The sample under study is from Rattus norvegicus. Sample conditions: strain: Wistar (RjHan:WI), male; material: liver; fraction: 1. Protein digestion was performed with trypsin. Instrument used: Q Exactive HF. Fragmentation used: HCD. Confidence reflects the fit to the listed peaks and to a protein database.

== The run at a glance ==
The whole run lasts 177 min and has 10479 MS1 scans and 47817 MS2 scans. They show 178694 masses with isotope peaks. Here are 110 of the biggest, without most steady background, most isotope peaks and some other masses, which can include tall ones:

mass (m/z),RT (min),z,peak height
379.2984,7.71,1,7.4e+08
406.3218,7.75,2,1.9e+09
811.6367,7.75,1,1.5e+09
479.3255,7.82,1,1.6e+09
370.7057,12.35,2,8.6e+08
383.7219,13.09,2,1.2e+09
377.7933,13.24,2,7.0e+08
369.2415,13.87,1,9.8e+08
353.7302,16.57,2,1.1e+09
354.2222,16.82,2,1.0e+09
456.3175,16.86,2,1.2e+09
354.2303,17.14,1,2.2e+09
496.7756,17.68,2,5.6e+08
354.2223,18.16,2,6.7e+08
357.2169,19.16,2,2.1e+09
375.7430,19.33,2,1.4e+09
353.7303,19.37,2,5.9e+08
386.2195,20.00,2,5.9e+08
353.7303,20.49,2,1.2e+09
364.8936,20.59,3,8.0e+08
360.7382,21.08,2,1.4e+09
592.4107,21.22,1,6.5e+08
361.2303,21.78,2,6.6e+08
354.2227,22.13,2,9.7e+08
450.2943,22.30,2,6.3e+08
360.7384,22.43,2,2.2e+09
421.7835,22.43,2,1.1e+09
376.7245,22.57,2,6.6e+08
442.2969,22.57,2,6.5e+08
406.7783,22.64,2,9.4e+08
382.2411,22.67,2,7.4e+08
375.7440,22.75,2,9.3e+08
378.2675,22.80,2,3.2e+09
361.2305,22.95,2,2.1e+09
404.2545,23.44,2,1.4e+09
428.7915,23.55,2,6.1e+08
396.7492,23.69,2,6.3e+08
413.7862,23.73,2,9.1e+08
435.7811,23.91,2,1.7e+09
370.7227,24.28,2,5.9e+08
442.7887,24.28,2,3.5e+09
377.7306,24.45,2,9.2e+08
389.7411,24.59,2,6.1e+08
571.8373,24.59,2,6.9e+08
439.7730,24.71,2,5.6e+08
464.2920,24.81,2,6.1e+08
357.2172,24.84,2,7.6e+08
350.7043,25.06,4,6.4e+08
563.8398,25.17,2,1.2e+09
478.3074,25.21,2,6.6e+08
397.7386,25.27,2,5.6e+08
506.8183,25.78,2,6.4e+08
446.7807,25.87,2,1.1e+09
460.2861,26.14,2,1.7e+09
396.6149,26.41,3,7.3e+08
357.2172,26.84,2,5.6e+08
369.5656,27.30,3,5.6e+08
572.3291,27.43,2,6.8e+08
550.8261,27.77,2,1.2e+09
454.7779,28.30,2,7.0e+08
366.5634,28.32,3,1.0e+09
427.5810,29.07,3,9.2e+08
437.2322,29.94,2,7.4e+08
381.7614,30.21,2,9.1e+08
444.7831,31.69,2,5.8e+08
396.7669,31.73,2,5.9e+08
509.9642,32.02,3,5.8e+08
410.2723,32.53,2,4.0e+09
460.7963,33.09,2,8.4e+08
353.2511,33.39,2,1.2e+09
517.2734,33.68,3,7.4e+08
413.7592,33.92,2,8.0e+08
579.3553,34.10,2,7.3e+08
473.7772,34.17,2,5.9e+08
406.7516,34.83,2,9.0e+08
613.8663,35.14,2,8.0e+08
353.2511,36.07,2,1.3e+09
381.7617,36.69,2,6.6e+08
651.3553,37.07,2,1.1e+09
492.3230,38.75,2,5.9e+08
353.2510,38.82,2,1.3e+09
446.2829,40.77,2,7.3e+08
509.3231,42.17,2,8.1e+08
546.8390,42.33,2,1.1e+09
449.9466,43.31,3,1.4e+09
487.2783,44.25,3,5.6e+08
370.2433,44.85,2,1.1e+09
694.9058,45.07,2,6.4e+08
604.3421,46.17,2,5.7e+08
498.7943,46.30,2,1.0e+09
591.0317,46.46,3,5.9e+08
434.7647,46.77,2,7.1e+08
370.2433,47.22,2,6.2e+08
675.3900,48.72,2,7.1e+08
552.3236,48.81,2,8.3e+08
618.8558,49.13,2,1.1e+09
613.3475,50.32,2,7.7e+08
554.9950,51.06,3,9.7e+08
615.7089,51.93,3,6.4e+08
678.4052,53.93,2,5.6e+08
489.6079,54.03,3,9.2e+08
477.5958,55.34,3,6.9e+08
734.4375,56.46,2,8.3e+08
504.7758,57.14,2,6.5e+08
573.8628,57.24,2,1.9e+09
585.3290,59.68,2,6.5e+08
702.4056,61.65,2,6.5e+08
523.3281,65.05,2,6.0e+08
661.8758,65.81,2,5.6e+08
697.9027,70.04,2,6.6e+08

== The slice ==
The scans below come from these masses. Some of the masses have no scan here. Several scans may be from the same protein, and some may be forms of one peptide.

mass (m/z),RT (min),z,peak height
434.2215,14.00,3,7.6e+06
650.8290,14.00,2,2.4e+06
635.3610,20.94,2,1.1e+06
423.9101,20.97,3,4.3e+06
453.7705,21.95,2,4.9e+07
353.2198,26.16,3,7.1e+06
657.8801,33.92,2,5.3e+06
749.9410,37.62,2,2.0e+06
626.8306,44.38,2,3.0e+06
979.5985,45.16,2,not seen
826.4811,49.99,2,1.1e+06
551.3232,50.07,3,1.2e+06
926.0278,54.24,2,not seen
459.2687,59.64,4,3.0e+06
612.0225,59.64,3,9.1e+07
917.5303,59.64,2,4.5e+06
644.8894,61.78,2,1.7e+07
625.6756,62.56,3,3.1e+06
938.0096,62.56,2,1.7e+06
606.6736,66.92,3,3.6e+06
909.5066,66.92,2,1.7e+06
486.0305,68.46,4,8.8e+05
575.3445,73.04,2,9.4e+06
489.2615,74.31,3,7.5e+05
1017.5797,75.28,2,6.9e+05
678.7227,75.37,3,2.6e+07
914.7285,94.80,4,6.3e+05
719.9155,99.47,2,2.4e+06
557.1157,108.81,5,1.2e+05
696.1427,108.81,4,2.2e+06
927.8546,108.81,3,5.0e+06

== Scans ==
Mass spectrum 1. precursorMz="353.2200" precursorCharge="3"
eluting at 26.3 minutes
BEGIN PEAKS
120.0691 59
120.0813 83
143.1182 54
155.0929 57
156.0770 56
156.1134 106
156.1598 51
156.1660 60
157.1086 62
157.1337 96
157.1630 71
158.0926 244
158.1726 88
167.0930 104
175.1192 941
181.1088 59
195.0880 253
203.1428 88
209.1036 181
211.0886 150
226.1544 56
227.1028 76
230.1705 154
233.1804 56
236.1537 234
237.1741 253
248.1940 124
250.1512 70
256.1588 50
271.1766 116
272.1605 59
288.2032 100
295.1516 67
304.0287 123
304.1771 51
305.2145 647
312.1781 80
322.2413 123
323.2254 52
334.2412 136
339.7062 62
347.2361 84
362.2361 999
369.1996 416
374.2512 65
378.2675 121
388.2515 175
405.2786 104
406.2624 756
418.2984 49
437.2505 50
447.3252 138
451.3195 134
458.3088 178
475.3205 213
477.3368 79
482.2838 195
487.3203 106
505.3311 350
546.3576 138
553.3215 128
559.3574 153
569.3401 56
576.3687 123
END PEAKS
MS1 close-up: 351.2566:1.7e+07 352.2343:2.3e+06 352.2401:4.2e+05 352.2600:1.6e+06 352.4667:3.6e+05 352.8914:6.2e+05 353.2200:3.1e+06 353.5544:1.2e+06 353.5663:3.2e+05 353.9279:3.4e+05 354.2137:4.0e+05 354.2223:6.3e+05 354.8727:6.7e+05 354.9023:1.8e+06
Top hit: (tmtpro)-TVALGHR
Confidence: almost certain
Other contenders: none found
Source protein: 26S proteasome non-ATPase regulatory subunit 6 (Psmd6, Q6PCT9)
Fragment ions:
y1-H2O 157.11
y1-NH3 158.09
y1 175.12
y2-NH3 295.15
tag ion 305.21
y2 312.18
y3 369.20
a1 378.27
b1 406.26
a2 477.34
y4 482.28
b2-H2O 487.32
b2 505.33
y5 553.32
b3 576.37

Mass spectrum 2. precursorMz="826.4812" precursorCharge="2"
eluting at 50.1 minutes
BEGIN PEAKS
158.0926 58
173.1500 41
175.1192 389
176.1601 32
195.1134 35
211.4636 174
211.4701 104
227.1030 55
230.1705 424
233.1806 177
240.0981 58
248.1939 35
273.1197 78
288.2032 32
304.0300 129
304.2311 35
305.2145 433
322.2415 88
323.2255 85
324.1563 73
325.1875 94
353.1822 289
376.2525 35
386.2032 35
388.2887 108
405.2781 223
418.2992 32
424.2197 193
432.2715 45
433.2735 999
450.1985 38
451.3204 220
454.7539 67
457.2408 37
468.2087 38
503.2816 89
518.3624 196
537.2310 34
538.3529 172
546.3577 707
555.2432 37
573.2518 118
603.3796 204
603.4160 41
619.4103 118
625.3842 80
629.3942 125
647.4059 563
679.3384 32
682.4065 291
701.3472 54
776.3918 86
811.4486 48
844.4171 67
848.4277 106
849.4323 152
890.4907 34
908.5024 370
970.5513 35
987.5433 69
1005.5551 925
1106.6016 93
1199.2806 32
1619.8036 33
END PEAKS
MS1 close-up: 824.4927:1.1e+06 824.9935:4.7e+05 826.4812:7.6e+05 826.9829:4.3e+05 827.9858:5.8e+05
Top hit: (tmtpro)-QLTPPEGSSK(tmtpro)
Confidence: almost certain
Other contenders: none found
Source protein: Eukaryotic translation initiation factor 3 subunit C (Eif3c, B5DFC8)
Fragment ions:
internal PP 195.11
internal PE 227.10
tag ion 305.21
internal PPE 324.16
a1 405.28
b1 433.27
y1 451.32
y6++ 454.75
internal PPEGS 468.21
y7++ 503.28
a2 518.36
y2 538.35
b2 546.36
internal PPEGSS 555.24
a3 619.41
y3 625.38
b3-H2O 629.39
b3 647.41
y4 682.41
y5 811.45
y6-H2O 890.49
y6 908.50
b6 970.55
y7-H2O 987.54
y7 1005.56
y8 1106.60

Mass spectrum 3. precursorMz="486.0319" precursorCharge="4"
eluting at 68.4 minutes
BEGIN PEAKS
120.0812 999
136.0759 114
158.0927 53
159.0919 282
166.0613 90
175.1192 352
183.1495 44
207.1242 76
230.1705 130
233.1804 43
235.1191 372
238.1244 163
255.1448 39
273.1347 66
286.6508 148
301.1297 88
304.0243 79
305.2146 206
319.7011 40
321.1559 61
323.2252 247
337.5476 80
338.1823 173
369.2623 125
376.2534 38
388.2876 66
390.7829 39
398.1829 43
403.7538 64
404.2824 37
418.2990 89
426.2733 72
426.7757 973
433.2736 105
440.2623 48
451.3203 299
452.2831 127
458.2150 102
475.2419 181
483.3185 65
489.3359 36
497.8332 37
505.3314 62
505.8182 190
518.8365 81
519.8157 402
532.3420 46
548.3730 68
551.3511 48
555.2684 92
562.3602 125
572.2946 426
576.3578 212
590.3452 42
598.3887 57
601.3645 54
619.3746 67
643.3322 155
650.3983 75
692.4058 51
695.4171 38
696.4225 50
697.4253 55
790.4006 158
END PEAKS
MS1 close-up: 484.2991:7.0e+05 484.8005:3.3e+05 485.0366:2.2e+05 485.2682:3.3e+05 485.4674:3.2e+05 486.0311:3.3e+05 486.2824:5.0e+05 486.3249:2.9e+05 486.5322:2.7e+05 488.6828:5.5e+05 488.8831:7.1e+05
Top hit: (tmtpro)-K(tmtpro)DWLFAPHYR
Confidence: almost certain
Other contenders: none found
Source protein: 26S proteasome non-ATPase regulatory subunit 6 (Psmd6, Q6PCT9)
Fragment ions:
F immonium 120.08
Y immonium 136.08
y1-NH3 158.09
W immonium 159.09
y1 175.12
internal PH-CO 207.12
internal PH 235.12
y3++ 238.12
internal HY-CO 273.13
y4++ 286.65
internal HY 301.13
tag ion 305.21
y2-NH3 321.16
y2 338.18
b1++ 369.26
internal PHY 398.18
b2++ 426.78
y3-NH3 458.22
y3 475.24
b3++ 519.82
y4-NH3 555.27
y4 572.29
b4++ 576.36
y5 643.33
y6 790.40

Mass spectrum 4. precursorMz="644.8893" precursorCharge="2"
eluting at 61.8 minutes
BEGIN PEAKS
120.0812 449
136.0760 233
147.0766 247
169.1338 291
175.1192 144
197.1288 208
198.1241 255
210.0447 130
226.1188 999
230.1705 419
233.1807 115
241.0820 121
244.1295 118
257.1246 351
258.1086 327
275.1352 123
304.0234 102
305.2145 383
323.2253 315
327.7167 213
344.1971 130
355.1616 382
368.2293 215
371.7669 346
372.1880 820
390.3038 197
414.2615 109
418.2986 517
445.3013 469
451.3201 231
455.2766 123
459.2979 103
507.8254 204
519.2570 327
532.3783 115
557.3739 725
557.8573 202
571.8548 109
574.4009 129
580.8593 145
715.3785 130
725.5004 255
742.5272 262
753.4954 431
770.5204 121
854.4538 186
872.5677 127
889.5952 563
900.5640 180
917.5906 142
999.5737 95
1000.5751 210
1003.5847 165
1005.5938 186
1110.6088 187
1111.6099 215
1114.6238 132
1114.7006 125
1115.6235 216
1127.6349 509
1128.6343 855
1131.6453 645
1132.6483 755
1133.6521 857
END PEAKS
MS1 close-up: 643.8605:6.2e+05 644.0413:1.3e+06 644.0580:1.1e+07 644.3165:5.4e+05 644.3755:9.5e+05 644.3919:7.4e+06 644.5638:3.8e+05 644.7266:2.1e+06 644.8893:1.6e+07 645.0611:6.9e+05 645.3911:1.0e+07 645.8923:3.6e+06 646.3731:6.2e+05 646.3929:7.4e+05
Top hit: (tmtpro)-IRPVFPQQ
Confidence: almost certain
Other contenders: none found
Source protein: Fibrinogen beta chain (Fgb, P14480)
Fragment ions:
F immonium 120.08
y1 147.08
y2-H2O 257.12
y2-NH3 258.11
y2 275.14
tag ion 305.21
internal PVF 344.20
y3-NH3 355.16
y3 372.19
a1 390.30
b1 418.30
b5++ 459.30
b6++ 507.83
y4 519.26
b2-NH3 557.37
b7++ 571.85
b2 574.40
y6 715.38
a4 742.53
b4-NH3 753.50
b4 770.52
y7-NH3 854.45
a5 889.60
b5-NH3 900.56
b5 917.59

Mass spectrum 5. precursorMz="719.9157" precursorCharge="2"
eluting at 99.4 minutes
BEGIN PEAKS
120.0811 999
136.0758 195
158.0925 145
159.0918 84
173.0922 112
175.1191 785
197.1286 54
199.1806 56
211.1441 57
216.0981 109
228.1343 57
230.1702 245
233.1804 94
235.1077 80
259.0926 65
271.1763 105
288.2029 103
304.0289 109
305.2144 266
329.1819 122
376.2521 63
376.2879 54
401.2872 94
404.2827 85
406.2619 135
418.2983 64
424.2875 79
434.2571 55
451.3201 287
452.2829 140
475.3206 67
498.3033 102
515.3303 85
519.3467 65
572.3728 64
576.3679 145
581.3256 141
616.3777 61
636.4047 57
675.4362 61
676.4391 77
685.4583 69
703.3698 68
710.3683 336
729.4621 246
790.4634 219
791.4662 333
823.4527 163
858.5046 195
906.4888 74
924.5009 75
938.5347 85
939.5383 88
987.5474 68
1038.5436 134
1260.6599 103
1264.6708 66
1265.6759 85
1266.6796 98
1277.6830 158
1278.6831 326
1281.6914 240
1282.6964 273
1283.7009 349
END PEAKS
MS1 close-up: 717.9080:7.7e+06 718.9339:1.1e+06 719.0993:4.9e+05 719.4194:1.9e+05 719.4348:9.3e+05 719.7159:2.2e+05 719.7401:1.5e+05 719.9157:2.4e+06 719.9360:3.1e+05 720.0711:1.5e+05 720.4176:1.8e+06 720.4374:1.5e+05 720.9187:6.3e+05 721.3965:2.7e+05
Top hit: (tmtpro)-FEELTNLIR
Confidence: almost certain
Other contenders: none found
Source protein: Eukaryotic translation initiation factor 3 subunit C (Eif3c, B5DFC8)
Fragment ions:
F immonium 120.08
y1-NH3 158.09
y1 175.12
internal TN 216.10
internal NL 228.13
internal EE 259.09
y2-NH3 271.18
y2 288.20
tag ion 305.21
internal LTN 329.18
y3 401.29
a1 424.29
b1 452.28
y4-NH3 498.30
y4 515.33
b2 581.33
y5 616.38
b3 710.37
y6 729.46
b4 823.45
y7 858.50
b5-H2O 906.49
b5 924.50
y8 987.55
b6 1038.54

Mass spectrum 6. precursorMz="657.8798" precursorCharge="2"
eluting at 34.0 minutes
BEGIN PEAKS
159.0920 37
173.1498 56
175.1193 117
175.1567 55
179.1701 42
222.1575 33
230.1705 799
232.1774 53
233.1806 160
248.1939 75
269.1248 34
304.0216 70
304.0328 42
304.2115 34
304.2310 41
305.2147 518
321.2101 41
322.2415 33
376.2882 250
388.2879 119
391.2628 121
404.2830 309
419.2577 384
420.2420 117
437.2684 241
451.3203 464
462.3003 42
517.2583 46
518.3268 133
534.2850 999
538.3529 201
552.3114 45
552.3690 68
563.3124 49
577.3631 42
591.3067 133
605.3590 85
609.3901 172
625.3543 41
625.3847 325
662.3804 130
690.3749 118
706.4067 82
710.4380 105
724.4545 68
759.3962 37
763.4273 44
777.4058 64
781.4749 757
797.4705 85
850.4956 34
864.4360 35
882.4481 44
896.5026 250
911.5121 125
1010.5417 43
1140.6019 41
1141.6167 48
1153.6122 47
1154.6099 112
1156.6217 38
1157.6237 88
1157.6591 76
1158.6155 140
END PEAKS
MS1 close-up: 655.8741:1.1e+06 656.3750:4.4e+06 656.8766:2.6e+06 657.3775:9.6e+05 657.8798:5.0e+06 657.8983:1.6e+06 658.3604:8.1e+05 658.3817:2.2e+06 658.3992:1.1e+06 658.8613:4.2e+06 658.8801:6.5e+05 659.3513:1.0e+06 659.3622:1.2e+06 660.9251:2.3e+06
Top hit: unidentified

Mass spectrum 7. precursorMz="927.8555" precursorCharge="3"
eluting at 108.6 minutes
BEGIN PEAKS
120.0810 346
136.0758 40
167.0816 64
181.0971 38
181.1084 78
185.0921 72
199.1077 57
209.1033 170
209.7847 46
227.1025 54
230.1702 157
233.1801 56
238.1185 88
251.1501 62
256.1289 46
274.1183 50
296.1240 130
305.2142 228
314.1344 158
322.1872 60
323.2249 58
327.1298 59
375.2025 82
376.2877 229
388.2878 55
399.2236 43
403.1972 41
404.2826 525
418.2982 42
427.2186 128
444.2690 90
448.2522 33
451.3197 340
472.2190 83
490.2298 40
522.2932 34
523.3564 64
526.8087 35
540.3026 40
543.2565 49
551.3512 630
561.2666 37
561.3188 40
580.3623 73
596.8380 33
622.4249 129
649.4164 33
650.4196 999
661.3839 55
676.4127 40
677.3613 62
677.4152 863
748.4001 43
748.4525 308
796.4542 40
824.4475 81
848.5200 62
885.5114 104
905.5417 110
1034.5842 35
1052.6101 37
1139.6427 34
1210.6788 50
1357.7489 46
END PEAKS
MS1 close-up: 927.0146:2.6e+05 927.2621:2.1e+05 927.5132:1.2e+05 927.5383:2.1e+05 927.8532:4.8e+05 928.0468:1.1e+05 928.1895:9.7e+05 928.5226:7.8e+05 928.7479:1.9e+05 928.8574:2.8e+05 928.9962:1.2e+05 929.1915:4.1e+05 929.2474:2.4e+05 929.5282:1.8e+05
Top hit: (tmtpro)-VFVPTGFSAFPSELLHAPEK(tmtpro)
Confidence: almost certain
Other contenders: none found
Source protein: Epoxide hydrolase 1 (Ephx1, P07687)
Fragment ions:
F immonium 120.08
internal PS-H2O 167.08
internal PT-H2O 181.10
internal HA-CO 181.11
internal PS 185.09
internal PT 199.11
internal HA 209.10
internal PE 227.10
internal PTG-H2O 238.12
internal LH 251.15
internal PTG 256.13
internal PSE-H2O 296.12
tag ion 305.21
internal PSE 314.13
internal LHA 322.19
a1 376.29
internal PTGF 403.20
b1 404.28
internal PSEL 427.22
y1 451.32
internal PTGFS 490.23
a2 523.36
internal PSELL 540.30
b2 551.35
internal PTGFSA 561.27
y2 580.36
a3 622.42
b3 650.42
internal PSELLH 677.36
y3 677.42
y4 748.45
b5 848.52
y5 885.51
b6 905.54
b7 1052.61
b8 1139.64
b9 1210.68
b10 1357.75

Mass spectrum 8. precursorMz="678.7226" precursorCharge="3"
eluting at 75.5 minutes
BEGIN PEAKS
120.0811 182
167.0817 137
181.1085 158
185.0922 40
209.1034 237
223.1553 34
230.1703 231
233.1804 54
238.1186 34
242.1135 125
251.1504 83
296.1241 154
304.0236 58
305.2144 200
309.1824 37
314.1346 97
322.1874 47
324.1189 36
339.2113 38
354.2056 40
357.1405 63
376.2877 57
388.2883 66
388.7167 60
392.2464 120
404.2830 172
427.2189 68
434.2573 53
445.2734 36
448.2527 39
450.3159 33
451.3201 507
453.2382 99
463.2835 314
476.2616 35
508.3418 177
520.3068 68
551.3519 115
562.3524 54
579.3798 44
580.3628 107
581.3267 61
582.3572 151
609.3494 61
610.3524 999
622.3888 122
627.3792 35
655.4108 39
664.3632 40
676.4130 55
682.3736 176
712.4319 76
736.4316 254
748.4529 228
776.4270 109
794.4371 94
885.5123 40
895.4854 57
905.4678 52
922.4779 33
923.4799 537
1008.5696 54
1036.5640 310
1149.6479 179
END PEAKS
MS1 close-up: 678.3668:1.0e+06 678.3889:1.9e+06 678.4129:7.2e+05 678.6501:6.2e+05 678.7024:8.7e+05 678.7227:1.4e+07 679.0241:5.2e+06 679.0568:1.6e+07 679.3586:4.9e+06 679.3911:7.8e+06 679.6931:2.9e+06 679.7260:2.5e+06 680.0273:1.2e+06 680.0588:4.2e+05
Compared with scan 7, the neutral mass is about 747.40 Da lighter. Recurring here: that scan's y1, y2, y4 and y5. Shifted by that mass: that scan's b8 to 392.25 (b1 here), b9 to 463.28 (b2 here), b10 to 610.35 (b3 here).
Top hit: (tmtpro)-SAFPSELLHAPEK(tmtpro)
Confidence: almost certain
Other contenders: none found
Source protein: Epoxide hydrolase 1 (Ephx1, P07687)
Fragment ions:
F immonium 120.08
internal PS-H2O 167.08
internal HA-CO 181.11
internal PS 185.09
internal HA 209.10
internal LH-CO 223.16
internal LH 251.15
internal PSE-H2O 296.12
tag ion 305.21
internal PSE 314.13
internal LHA 322.19
y3++ 339.21
b1 392.25
internal PSEL 427.22
y5-H2O++ 434.26
b2-H2O 445.27
y1 451.32
b2 463.28
y2-H2O 562.35
y2 580.36
a3 582.36
b3 610.35
y4 748.45
b5-H2O 776.43
b5 794.44
y5 885.51
a6 895.49
b6-H2O 905.47
b6 923.48
a7 1008.57
b7 1036.56
b8 1149.65

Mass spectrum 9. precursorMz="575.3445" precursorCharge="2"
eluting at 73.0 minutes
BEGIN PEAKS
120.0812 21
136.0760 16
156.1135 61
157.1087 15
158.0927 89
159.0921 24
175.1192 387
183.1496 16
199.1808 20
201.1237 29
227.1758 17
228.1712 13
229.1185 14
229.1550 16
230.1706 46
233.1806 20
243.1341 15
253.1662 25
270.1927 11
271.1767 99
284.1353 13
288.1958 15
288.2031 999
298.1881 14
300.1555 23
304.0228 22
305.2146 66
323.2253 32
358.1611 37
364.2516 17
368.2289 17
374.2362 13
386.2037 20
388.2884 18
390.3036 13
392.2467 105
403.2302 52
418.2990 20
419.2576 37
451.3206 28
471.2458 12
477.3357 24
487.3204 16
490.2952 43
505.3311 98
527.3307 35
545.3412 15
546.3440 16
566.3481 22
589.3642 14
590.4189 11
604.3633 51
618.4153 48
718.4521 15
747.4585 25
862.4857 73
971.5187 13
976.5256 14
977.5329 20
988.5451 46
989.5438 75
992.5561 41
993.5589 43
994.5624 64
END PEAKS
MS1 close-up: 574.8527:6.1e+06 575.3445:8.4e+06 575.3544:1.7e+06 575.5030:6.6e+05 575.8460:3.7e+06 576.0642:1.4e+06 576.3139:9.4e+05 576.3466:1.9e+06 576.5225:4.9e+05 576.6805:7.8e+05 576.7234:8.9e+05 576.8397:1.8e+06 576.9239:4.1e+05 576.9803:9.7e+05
Top hit: (tmtpro)-SILEDLR
Confidence: highly likely
Other contenders: none found
Source protein: Fibrinogen beta chain (Fgb, P14480) (or a close relative)
Fragment ions:
y1-H2O 157.11
y1-NH3 158.09
y1 175.12
internal IL-CO 199.18
internal DL-CO 201.12
internal IL 227.18
internal DL 229.12
internal LE 243.13
y2-H2O 270.19
y2-NH3 271.18
y2 288.20
tag ion 305.21
internal LED 358.16
a1 364.25
y3-NH3 386.20
b1 392.25
y3 403.23
internal ILED 471.25
a2 477.34
b2-H2O 487.32
b2 505.33
a3 590.42
b3 618.42
b4 747.46
b5 862.49

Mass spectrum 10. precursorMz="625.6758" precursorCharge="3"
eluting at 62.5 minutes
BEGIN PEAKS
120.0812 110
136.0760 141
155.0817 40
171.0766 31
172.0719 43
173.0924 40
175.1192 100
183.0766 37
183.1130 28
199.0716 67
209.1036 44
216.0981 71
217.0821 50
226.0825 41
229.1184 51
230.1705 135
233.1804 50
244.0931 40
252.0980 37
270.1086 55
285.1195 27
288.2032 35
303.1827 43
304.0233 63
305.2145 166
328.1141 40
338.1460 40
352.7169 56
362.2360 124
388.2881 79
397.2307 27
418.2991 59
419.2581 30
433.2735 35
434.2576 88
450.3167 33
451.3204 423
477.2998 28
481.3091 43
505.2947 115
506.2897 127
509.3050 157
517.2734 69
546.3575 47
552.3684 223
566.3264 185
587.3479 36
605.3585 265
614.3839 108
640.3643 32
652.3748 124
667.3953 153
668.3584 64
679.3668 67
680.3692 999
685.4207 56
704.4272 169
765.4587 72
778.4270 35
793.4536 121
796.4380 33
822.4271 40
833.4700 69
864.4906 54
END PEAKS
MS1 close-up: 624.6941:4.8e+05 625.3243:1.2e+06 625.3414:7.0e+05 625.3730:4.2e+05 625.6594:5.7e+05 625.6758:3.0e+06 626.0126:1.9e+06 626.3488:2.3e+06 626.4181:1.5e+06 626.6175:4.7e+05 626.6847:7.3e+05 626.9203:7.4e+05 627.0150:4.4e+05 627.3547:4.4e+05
Top hit: (tmtpro)-GFGNIATNEDTK(tmtpro)
Confidence: almost certain
Other contenders: none found
Source protein: Fibrinogen beta chain (Fgb, P14480)
Fragment ions:
F immonium 120.08
internal AT-H2O 155.08
internal GN 172.07
internal AT 173.09
internal DT-H2O 199.07
internal TN 216.10
internal DT 217.08
internal NE-H2O 226.08
internal NE 244.09
tag ion 305.21
b1 362.24
y1 451.32
a2 481.31
b2 509.31
y2 552.37
b3 566.33
a4 652.37
y3 667.40
b4 680.37
a5 765.46
y4-H2O 778.43
b5 793.45
y4 796.44
b6 864.49

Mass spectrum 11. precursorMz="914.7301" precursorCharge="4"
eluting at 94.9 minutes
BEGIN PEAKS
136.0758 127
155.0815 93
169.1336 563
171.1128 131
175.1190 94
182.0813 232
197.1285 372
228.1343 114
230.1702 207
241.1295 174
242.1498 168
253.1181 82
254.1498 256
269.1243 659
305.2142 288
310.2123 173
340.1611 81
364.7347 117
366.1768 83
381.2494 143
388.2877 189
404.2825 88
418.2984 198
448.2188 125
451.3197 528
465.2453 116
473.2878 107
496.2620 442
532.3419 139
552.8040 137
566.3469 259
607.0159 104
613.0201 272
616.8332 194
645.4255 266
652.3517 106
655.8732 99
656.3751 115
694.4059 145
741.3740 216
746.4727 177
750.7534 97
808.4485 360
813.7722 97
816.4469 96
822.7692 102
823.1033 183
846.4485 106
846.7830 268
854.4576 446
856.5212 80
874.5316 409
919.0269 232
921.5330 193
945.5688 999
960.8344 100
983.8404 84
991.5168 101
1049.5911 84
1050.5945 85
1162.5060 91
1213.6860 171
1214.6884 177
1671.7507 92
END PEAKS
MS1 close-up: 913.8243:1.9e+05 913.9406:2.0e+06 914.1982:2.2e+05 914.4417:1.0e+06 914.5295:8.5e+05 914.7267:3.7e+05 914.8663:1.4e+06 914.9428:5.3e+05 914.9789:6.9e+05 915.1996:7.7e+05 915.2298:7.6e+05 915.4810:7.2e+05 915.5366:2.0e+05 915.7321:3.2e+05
Top hit: (tmtpro)-ESGYLHIQATK(tmtpro)PDTVGC(cam)ALNDSPVGLAAY
Confidence: highly likely
Other contenders: none found
Source protein: Epoxide hydrolase 1 (Ephx1, P07687)
Fragment ions:
Y immonium 136.08
y1 182.08
internal GLA 242.15
y2 253.12
internal PVG 254.15
tag ion 305.21
b6++ 496.26
b7++ 552.80
b11+++ 613.02
b8++ 616.83
b9++ 652.35
b4 741.37
b17+++ 822.77
b17+++ isotope 823.10
b18+++ 846.45
b18+++ isotope 846.78
b5 854.46
b11++ 919.03
b6 991.52

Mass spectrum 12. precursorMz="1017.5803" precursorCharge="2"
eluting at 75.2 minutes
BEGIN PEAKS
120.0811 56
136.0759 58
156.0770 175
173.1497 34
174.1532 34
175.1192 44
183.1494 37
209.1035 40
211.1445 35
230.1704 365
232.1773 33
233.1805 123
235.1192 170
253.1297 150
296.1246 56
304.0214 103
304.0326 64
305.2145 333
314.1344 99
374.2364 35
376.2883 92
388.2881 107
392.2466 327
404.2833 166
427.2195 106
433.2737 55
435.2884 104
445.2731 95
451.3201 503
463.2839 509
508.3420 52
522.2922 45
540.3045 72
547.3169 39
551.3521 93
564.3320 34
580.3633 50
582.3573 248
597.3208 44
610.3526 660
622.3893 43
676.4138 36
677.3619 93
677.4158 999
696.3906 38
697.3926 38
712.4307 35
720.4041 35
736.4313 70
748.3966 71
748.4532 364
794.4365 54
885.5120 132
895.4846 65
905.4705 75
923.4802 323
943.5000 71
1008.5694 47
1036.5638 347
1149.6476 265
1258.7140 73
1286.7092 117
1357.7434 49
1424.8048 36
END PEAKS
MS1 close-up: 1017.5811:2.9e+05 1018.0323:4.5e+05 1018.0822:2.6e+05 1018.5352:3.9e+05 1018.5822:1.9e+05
The same neutral mass as scan 8, in a different charge state and at about the same time. Recurring here: that scan's b5, b6, b7, b8, y1, y2, y4 and y5.
Top hit: (tmtpro)-SAFPSELLHAPEK(tmtpro)
Confidence: almost certain
Other contenders: none found
Source protein: Epoxide hydrolase 1 (Ephx1, P07687)
Fragment ions:
F immonium 120.08
internal HA 209.10
internal PSE-H2O 296.12
tag ion 305.21
internal PSE 314.13
b1 392.25
internal PSEL 427.22
a2 435.29
b2-H2O 445.27
y1 451.32
b2 463.28
internal PSELL 540.30
y2 580.36
a3 582.36
b3 610.35
internal PSELLH 677.36
y3 677.42
y4 748.45
b5 794.44
y5 885.51
a6 895.48
b6-H2O 905.47
b6 923.48
precursor-H2O++ 1008.57
b7 1036.56
b8 1149.65
a9 1258.71
b9 1286.71
b10 1357.74
y10 1424.80

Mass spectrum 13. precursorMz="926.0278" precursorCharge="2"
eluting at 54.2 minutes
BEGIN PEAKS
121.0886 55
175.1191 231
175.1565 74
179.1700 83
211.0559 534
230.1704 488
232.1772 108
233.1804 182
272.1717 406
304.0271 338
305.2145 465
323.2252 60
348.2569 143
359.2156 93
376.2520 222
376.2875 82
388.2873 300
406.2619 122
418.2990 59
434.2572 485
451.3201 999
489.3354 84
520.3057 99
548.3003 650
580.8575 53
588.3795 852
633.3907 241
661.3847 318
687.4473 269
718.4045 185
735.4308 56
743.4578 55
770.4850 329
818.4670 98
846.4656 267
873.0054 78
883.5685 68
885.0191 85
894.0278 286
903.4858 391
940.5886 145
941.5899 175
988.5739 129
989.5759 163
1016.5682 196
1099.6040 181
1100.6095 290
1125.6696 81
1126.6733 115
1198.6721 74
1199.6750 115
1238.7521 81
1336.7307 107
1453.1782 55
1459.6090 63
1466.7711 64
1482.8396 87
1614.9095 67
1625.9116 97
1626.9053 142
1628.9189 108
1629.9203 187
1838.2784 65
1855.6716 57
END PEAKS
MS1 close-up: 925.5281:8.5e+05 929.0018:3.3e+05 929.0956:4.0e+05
Top hit: (tmtpro)-ENLGQGIM(ox)VHK(tmtpro) via the M+1 peak
Confidence: almost certain
Other contenders: none found
Source protein: Epoxide hydrolase 1 (Ephx1, P07687)
Fragment ions:
tag ion 305.21
a1 406.26
b1 434.26
y1 451.32
a2 520.31
b2 548.30
y2 588.38
a3 633.39
b3 661.38
y3 687.45
b4 718.40
y4-CH4SO 770.49
a5 818.47
b5 846.47
y5-CH4SO 883.57
b6 903.49
y6-CH4SO 940.59
y6-CH4SO isotope 941.59
a7 988.57
a7 isotope 989.58
b7 1016.57
b8-CH4SO 1099.60
b8-CH4SO isotope 1100.61
y8-CH4SO 1125.67
y8-CH4SO isotope 1126.67
b9-CH4SO 1198.67
b9-CH4SO isotope 1199.68
y9-CH4SO 1238.75

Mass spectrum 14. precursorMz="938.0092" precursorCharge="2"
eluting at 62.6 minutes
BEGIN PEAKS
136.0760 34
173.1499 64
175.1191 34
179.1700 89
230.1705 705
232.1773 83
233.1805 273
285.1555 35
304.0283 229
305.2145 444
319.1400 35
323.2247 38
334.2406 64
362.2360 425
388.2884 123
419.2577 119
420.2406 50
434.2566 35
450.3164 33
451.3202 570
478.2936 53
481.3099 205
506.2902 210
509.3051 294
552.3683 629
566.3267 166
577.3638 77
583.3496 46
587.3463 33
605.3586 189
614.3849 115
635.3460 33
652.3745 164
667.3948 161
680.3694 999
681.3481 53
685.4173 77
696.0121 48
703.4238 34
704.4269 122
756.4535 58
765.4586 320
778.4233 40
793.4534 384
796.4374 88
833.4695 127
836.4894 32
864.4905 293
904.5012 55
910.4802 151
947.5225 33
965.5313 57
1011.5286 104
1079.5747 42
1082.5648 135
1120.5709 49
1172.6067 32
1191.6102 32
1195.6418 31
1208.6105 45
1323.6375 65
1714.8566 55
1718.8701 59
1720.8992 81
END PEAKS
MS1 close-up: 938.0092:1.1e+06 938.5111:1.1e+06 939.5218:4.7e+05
The same neutral mass as scan 10, at another charge and at about the same time. Shared peaks include scan 10's b3, b4, b5, b6, y1, y2, y3 and y4.
Top hit: (tmtpro)-GFGNIATNEDTK(tmtpro)
Confidence: almost certain
Other contenders: none found
Source protein: Fibrinogen beta chain (Fgb, P14480)
Fragment ions:
internal GNI 285.16
tag ion 305.21
internal FGN 319.14
a1 334.24
b1 362.24
y1 451.32
a2 481.31
b2 509.31
y2 552.37
b3 566.33
a4 652.37
y3 667.39
b4 680.37
a5 765.46
y4-H2O 778.42
b5 793.45
y4 796.44
a6 836.49
b6 864.49
y5 910.48
b7-H2O 947.52
b7 965.53
y6 1011.53
b8 1079.57
y7 1082.56
y8 1195.64

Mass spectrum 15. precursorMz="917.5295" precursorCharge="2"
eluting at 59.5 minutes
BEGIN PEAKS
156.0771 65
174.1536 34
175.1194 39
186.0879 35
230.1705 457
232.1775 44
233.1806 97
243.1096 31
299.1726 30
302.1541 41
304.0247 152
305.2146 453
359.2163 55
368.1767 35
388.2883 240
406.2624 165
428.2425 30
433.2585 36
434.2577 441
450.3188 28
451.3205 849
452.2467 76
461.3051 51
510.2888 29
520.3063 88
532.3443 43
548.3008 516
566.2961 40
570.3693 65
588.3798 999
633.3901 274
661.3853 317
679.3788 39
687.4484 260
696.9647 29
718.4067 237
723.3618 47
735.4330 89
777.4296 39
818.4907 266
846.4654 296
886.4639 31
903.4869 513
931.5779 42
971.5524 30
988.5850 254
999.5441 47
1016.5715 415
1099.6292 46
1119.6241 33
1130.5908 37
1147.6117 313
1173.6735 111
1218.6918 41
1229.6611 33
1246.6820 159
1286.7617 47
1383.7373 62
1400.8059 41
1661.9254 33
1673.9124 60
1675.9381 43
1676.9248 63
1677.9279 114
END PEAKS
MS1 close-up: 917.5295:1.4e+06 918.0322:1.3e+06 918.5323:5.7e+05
Top hit: (tmtpro)-ENLGQGIMVHK(tmtpro)
Confidence: almost certain
Other contenders: none found
Source protein: Epoxide hydrolase 1 (Ephx1, P07687)
Fragment ions:
internal GQ 186.09
internal GQG 243.11
internal LGQ 299.17
internal GIM 302.15
tag ion 305.21
internal MVH 368.18
a1 406.26
b1 434.26
y1 451.32
a2 520.31
b2 548.30
y2-H2O 570.37
y2 588.38
a3 633.39
b3 661.39
y3 687.45
b4 718.41
y4 818.49
b5 846.47
b6-NH3 886.46
b6 903.49
y5 931.58
b7-NH3 999.54
b7 1016.57
y7-NH3 1099.63
a8 1119.62
b8-NH3 1130.59
b8 1147.61
y8 1173.67
a9 1218.69
b9-NH3 1229.66
b9 1246.68
y9 1286.76
b10 1383.74
y10 1400.81

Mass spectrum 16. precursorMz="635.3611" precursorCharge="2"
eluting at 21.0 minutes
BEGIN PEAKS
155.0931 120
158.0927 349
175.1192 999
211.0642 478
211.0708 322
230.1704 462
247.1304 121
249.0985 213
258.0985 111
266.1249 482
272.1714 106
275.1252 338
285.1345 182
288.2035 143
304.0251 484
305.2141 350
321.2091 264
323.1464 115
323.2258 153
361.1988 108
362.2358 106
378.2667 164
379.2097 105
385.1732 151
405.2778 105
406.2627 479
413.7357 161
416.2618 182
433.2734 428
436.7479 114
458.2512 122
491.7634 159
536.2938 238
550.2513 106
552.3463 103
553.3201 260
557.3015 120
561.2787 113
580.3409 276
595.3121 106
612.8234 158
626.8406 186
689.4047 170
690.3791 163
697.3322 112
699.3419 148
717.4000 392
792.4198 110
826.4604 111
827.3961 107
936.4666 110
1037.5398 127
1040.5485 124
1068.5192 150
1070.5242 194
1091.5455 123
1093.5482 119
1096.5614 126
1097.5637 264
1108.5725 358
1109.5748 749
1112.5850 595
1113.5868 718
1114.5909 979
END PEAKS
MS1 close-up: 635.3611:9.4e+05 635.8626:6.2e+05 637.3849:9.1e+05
Top hit: (tmtpro)-QFHHQLR
Confidence: almost certain
Other contenders: none found
Source protein: Eukaryotic translation initiation factor 3 subunit C (Eif3c, B5DFC8)
Fragment ions:
y1-NH3 158.09
y1 175.12
y2 288.20
tag ion 305.21
internal HQL 379.21
a1 405.28
y3 416.26
b1 433.27
b5++ 491.76
y4-NH3 536.29
internal FHHQ 550.25
a2 552.35
y4 553.32
b2 580.34
a3 689.40
y5 690.38
b3 717.40

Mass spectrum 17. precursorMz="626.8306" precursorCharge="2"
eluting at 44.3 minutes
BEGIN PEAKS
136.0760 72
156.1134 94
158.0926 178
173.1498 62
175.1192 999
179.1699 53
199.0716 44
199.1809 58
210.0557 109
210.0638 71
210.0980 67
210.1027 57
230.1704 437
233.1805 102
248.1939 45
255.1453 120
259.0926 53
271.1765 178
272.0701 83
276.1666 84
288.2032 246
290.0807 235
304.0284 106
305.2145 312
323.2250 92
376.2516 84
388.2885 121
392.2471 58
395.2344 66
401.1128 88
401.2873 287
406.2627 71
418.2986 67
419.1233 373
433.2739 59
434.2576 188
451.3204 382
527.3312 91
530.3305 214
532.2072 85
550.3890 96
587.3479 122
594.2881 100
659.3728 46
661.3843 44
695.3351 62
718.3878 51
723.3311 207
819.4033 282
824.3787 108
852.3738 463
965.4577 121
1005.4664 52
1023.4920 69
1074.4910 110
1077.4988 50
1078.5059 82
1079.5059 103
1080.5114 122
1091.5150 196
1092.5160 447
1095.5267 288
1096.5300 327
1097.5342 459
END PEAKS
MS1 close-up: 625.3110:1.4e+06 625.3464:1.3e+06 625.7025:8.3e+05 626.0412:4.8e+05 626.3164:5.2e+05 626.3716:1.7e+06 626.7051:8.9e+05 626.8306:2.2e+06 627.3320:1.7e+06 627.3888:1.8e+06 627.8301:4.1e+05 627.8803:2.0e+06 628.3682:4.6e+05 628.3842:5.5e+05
Top hit: (tmtpro)-EC(cam)EEIIR
Confidence: almost certain
Other contenders: none found
Source protein: Fibrinogen beta chain (Fgb, P14480)
Fragment ions:
y1-NH3 158.09
y1 175.12
y2-NH3 271.18
y2 288.20
tag ion 305.21
internal C(cam)EE-H2O 401.11
y3 401.29
a1 406.26
internal C(cam)EE 419.12
b1 434.26
y4 530.33
internal C(cam)EEI 532.21
b2 594.29
y5 659.37
a3 695.34
b3 723.33
y6 819.40
a4 824.38
b4 852.37
b5 965.46

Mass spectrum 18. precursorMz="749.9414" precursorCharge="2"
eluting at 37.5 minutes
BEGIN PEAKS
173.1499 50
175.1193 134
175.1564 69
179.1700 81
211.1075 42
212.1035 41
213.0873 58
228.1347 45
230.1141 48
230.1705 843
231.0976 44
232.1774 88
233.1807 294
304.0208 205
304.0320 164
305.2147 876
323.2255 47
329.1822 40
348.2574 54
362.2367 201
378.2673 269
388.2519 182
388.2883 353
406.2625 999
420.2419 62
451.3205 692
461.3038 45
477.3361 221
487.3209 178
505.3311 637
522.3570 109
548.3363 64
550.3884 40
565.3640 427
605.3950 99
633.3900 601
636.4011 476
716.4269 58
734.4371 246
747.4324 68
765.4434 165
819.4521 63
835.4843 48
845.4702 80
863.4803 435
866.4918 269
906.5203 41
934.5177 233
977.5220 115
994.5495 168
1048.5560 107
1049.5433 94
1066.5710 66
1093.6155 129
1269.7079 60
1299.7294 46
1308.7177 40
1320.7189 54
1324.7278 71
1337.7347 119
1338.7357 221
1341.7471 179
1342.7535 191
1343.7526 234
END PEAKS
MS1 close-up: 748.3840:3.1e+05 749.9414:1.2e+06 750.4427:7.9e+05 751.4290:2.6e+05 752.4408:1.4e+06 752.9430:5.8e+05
Top hit: (tmtpro)-TVQTEANK(tmtpro)
Confidence: almost certain
Other contenders: none found
Source protein: Fibrinogen beta chain (Fgb, P14480)
Fragment ions:
internal QT-H2O 212.10
internal TE-H2O 213.09
internal VQ 228.13
internal QT 230.11
internal TE 231.10
tag ion 305.21
internal VQT 329.18
a1 378.27
b1 406.26
y1 451.32
a2 477.34
b2-H2O 487.32
b2 505.33
y2-NH3 548.34
y2 565.36
a3 605.40
b3 633.39
y3 636.40
b4-H2O 716.43
b4 734.44
y4-H2O 747.43
y4 765.44
a5 835.48
b5-H2O 845.47
b5 863.48
y5 866.49
a6 906.52
b6 934.52
y6-NH3 977.52
y6 994.55
b7 1048.56
y7 1093.62

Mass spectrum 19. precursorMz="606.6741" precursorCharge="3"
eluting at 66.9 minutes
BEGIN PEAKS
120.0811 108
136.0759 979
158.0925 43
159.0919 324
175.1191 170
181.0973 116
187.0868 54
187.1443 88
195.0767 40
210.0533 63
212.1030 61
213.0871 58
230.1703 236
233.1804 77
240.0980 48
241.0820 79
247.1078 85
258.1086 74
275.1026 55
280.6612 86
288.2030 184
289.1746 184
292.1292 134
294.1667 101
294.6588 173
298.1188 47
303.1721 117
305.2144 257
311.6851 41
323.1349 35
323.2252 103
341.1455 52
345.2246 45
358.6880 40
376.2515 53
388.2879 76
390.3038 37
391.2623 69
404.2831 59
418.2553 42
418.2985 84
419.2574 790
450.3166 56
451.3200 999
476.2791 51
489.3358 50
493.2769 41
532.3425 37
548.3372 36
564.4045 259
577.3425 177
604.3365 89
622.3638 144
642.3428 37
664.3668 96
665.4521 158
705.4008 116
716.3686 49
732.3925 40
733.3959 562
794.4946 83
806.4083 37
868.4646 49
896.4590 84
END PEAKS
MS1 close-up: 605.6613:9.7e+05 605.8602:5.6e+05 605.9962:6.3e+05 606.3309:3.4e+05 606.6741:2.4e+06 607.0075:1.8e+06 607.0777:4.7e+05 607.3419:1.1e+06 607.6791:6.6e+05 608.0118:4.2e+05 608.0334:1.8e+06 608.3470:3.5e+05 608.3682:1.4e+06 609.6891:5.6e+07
Top hit: (tmtpro)-NWQYQETIK(tmtpro)
Confidence: almost certain
Other contenders: none found
Source protein: 26S proteasome non-ATPase regulatory subunit 6 (Psmd6, Q6PCT9)
Fragment ions:
Y immonium 136.08
W immonium 159.09
internal QE-H2O 240.10
internal QE 258.11
internal QY 292.13
tag ion 305.21
a1 391.26
b1 419.26
y1 451.32
y2 564.40
a2 577.34
y3 665.45
a3 705.40
b3-NH3 716.37
b3 733.40
y4 794.49
a4 868.46
b4 896.46

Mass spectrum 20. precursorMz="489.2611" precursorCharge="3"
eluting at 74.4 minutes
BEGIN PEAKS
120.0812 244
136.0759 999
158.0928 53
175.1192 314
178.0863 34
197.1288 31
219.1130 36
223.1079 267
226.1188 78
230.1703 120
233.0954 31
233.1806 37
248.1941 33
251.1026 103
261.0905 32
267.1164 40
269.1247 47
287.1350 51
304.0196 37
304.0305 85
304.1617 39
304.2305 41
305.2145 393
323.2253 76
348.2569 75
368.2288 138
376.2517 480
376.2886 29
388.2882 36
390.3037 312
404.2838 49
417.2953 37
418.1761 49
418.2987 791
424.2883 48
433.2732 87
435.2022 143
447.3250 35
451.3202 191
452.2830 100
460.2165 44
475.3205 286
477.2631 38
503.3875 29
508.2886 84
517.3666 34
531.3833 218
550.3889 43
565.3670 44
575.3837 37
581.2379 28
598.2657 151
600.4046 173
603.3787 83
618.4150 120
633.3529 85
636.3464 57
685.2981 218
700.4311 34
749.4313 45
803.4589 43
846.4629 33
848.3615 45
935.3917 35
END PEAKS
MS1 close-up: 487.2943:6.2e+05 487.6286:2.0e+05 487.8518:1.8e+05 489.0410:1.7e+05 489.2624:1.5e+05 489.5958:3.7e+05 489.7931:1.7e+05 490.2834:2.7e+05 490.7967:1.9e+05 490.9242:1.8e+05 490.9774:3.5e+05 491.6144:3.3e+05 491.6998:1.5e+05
Top hit: (tmtpro)-LISYSYMER
Confidence: almost certain
Other contenders: none found
Source protein: Epoxide hydrolase 1 (Ephx1, P07687)
Fragment ions:
Y immonium 136.08
y1-NH3 158.09
y1 175.12
internal SY-CO 223.11
internal ME-CO 233.10
internal SY 251.10
internal ME 261.09
y2-NH3 287.14
y2 304.16
tag ion 305.21
a1 390.30
y3-NH3 418.18
b1 418.30
y3 435.20
a2 503.39
b2 531.38
y4-NH3 581.24
y4 598.27
b3-H2O 600.40
b3 618.42
y5 685.30
y6 848.36
y7 935.39

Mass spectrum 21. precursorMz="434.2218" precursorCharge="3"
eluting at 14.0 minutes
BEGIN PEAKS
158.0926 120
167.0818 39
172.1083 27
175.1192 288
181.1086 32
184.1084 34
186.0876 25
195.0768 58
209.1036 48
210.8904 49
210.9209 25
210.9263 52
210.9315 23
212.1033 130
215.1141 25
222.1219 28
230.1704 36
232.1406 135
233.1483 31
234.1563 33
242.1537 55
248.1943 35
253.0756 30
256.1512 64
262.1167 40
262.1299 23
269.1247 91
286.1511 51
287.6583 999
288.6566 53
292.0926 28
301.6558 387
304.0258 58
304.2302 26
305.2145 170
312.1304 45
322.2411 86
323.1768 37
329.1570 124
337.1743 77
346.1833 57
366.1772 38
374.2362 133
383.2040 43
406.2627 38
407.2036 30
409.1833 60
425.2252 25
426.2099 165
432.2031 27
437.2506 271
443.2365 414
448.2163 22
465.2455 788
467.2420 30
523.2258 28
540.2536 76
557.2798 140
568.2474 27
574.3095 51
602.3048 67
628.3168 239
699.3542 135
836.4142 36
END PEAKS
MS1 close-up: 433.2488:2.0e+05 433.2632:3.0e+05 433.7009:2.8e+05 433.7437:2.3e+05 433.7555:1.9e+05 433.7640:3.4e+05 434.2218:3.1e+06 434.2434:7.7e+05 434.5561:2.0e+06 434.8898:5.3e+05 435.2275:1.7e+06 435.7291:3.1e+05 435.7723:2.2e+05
Top hit: (tmtpro)-C(cam)HAANPNGR
Confidence: almost certain
Other contenders: none found
Source protein: Fibrinogen beta chain (Fgb, P14480)
Fragment ions:
y1-NH3 158.09
y1 175.12
internal HA-CO 181.11
internal NP-CO 184.11
internal AN 186.09
internal HA 209.10
internal NP 212.10
y2-NH3 215.11
y4++ 222.12
y2 232.14
internal PNG 269.12
b2++ 301.66
tag ion 305.21
y3-NH3 329.16
b3++ 337.17
y3 346.18
y4-H2O 425.23
y4-NH3 426.21
a1 437.25
y4 443.24
b1 465.25
y5-NH3 540.25
y5 557.28
a2 574.31
b2 602.30
y6 628.32
y7 699.35
y8 836.41

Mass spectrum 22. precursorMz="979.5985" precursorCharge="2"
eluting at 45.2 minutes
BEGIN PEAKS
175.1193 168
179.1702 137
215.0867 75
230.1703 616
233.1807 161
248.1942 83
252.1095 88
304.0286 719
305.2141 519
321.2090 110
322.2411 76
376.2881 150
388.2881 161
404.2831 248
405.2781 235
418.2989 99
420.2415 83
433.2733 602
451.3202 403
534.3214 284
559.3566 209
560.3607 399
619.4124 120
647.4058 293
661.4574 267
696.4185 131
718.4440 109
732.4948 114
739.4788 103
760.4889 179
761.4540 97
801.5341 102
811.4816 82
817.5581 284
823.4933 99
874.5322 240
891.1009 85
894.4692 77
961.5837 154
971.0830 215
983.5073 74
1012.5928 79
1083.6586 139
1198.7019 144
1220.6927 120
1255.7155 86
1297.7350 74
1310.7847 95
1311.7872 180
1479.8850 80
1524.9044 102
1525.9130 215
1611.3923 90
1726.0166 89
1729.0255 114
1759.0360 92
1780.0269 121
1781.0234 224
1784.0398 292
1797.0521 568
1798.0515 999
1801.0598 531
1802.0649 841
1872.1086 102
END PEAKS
Top hit: (tmtpro)-QTLLNHERPIK(tmtpro) via the M+1 peak
Confidence: almost certain
Other contenders: none found
Source protein: Fibrinogen beta chain (Fgb, P14480)
Fragment ions:
tag ion 305.21
a1 405.28
b1 433.27
y1 451.32
b2 534.32
a3 619.41
b3 647.41
y3 661.46
a4 732.49
b4 760.49
y4 817.56
b5 874.53
y6 1083.66
y8 1310.78
y8 isotope 1311.79

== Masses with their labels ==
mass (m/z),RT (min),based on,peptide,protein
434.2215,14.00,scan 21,(tmtpro)-C(cam)HAANPNGR,Fgb
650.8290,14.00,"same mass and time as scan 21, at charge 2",(tmtpro)-C(cam)HAANPNGR,Fgb
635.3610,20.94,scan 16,(tmtpro)-QFHHQLR,Eif3c
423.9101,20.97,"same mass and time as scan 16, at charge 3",(tmtpro)-QFHHQLR,Eif3c
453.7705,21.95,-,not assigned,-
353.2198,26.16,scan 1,(tmtpro)-TVALGHR,Psmd6
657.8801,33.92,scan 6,not assigned,-
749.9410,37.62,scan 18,(tmtpro)-TVQTEANK(tmtpro),Fgb
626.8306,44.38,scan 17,(tmtpro)-EC(cam)EEIIR,Fgb
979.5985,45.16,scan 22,(tmtpro)-QTLLNHERPIK(tmtpro) via the M+1 peak,Fgb
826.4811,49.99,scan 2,(tmtpro)-QLTPPEGSSK(tmtpro),Eif3c
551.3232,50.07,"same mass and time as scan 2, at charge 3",(tmtpro)-QLTPPEGSSK(tmtpro),Eif3c
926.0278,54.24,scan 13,(tmtpro)-ENLGQGIM(ox)VHK(tmtpro) via the M+1 peak,Ephx1
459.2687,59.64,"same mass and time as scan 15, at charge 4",(tmtpro)-ENLGQGIMVHK(tmtpro),Ephx1
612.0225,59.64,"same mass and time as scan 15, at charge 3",(tmtpro)-ENLGQGIMVHK(tmtpro),Ephx1
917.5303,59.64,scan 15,(tmtpro)-ENLGQGIMVHK(tmtpro),Ephx1
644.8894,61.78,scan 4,(tmtpro)-IRPVFPQQ,Fgb
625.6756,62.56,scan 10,(tmtpro)-GFGNIATNEDTK(tmtpro),Fgb
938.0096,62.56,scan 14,(tmtpro)-GFGNIATNEDTK(tmtpro),Fgb
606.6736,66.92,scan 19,(tmtpro)-NWQYQETIK(tmtpro),Psmd6
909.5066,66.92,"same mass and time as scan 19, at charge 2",(tmtpro)-NWQYQETIK(tmtpro),Psmd6
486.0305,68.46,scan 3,(tmtpro)-K(tmtpro)DWLFAPHYR,Psmd6
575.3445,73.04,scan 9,(tmtpro)-SILEDLR,Fgb (or a close relative)
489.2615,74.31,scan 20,(tmtpro)-LISYSYMER,Ephx1
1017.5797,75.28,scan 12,(tmtpro)-SAFPSELLHAPEK(tmtpro),Ephx1
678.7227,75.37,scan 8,(tmtpro)-SAFPSELLHAPEK(tmtpro),Ephx1
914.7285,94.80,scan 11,(tmtpro)-ESGYLHIQATK(tmtpro)PDTVGC(cam)ALNDSPVGLAAY,Ephx1
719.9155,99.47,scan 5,(tmtpro)-FEELTNLIR,Eif3c
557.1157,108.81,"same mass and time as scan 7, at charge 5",(tmtpro)-VFVPTGFSAFPSELLHAPEK(tmtpro),Ephx1
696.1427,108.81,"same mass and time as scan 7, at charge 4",(tmtpro)-VFVPTGFSAFPSELLHAPEK(tmtpro),Ephx1
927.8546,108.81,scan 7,(tmtpro)-VFVPTGFSAFPSELLHAPEK(tmtpro),Ephx1

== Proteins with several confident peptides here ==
- Scans 1, 3 and 19: 3 peptides of 26S proteasome non-ATPase regulatory subunit 6 (Psmd6, Q6PCT9). These scans cover residues 131-137, 284-293 and 363-371 of its 389 residues.
- Scans 2, 5 and 16: 3 peptides of Eukaryotic translation initiation factor 3 subunit C (Eif3c, B5DFC8). These scans cover residues 57-65, 520-529 and 711-717 of its 911 residues.
- Scans 4, 9, 10, 14, 17, 18, 21 and 22: 7 peptides of Fibrinogen beta chain (Fgb, P14480). These scans cover residues 102-112, 188-194, 228-234, 290-301, 348-355, 425-433 and 472-479 of its 479 residues. 1 of the peptides could also come from a close relative.
- Scans 7, 8, 11, 12, 13, 15 and 20: 5 peptides of Epoxide hydrolase 1 (Ephx1, P07687). These scans cover residues 296-324, 376-386, 392-411 and 420-428 of its 455 residues.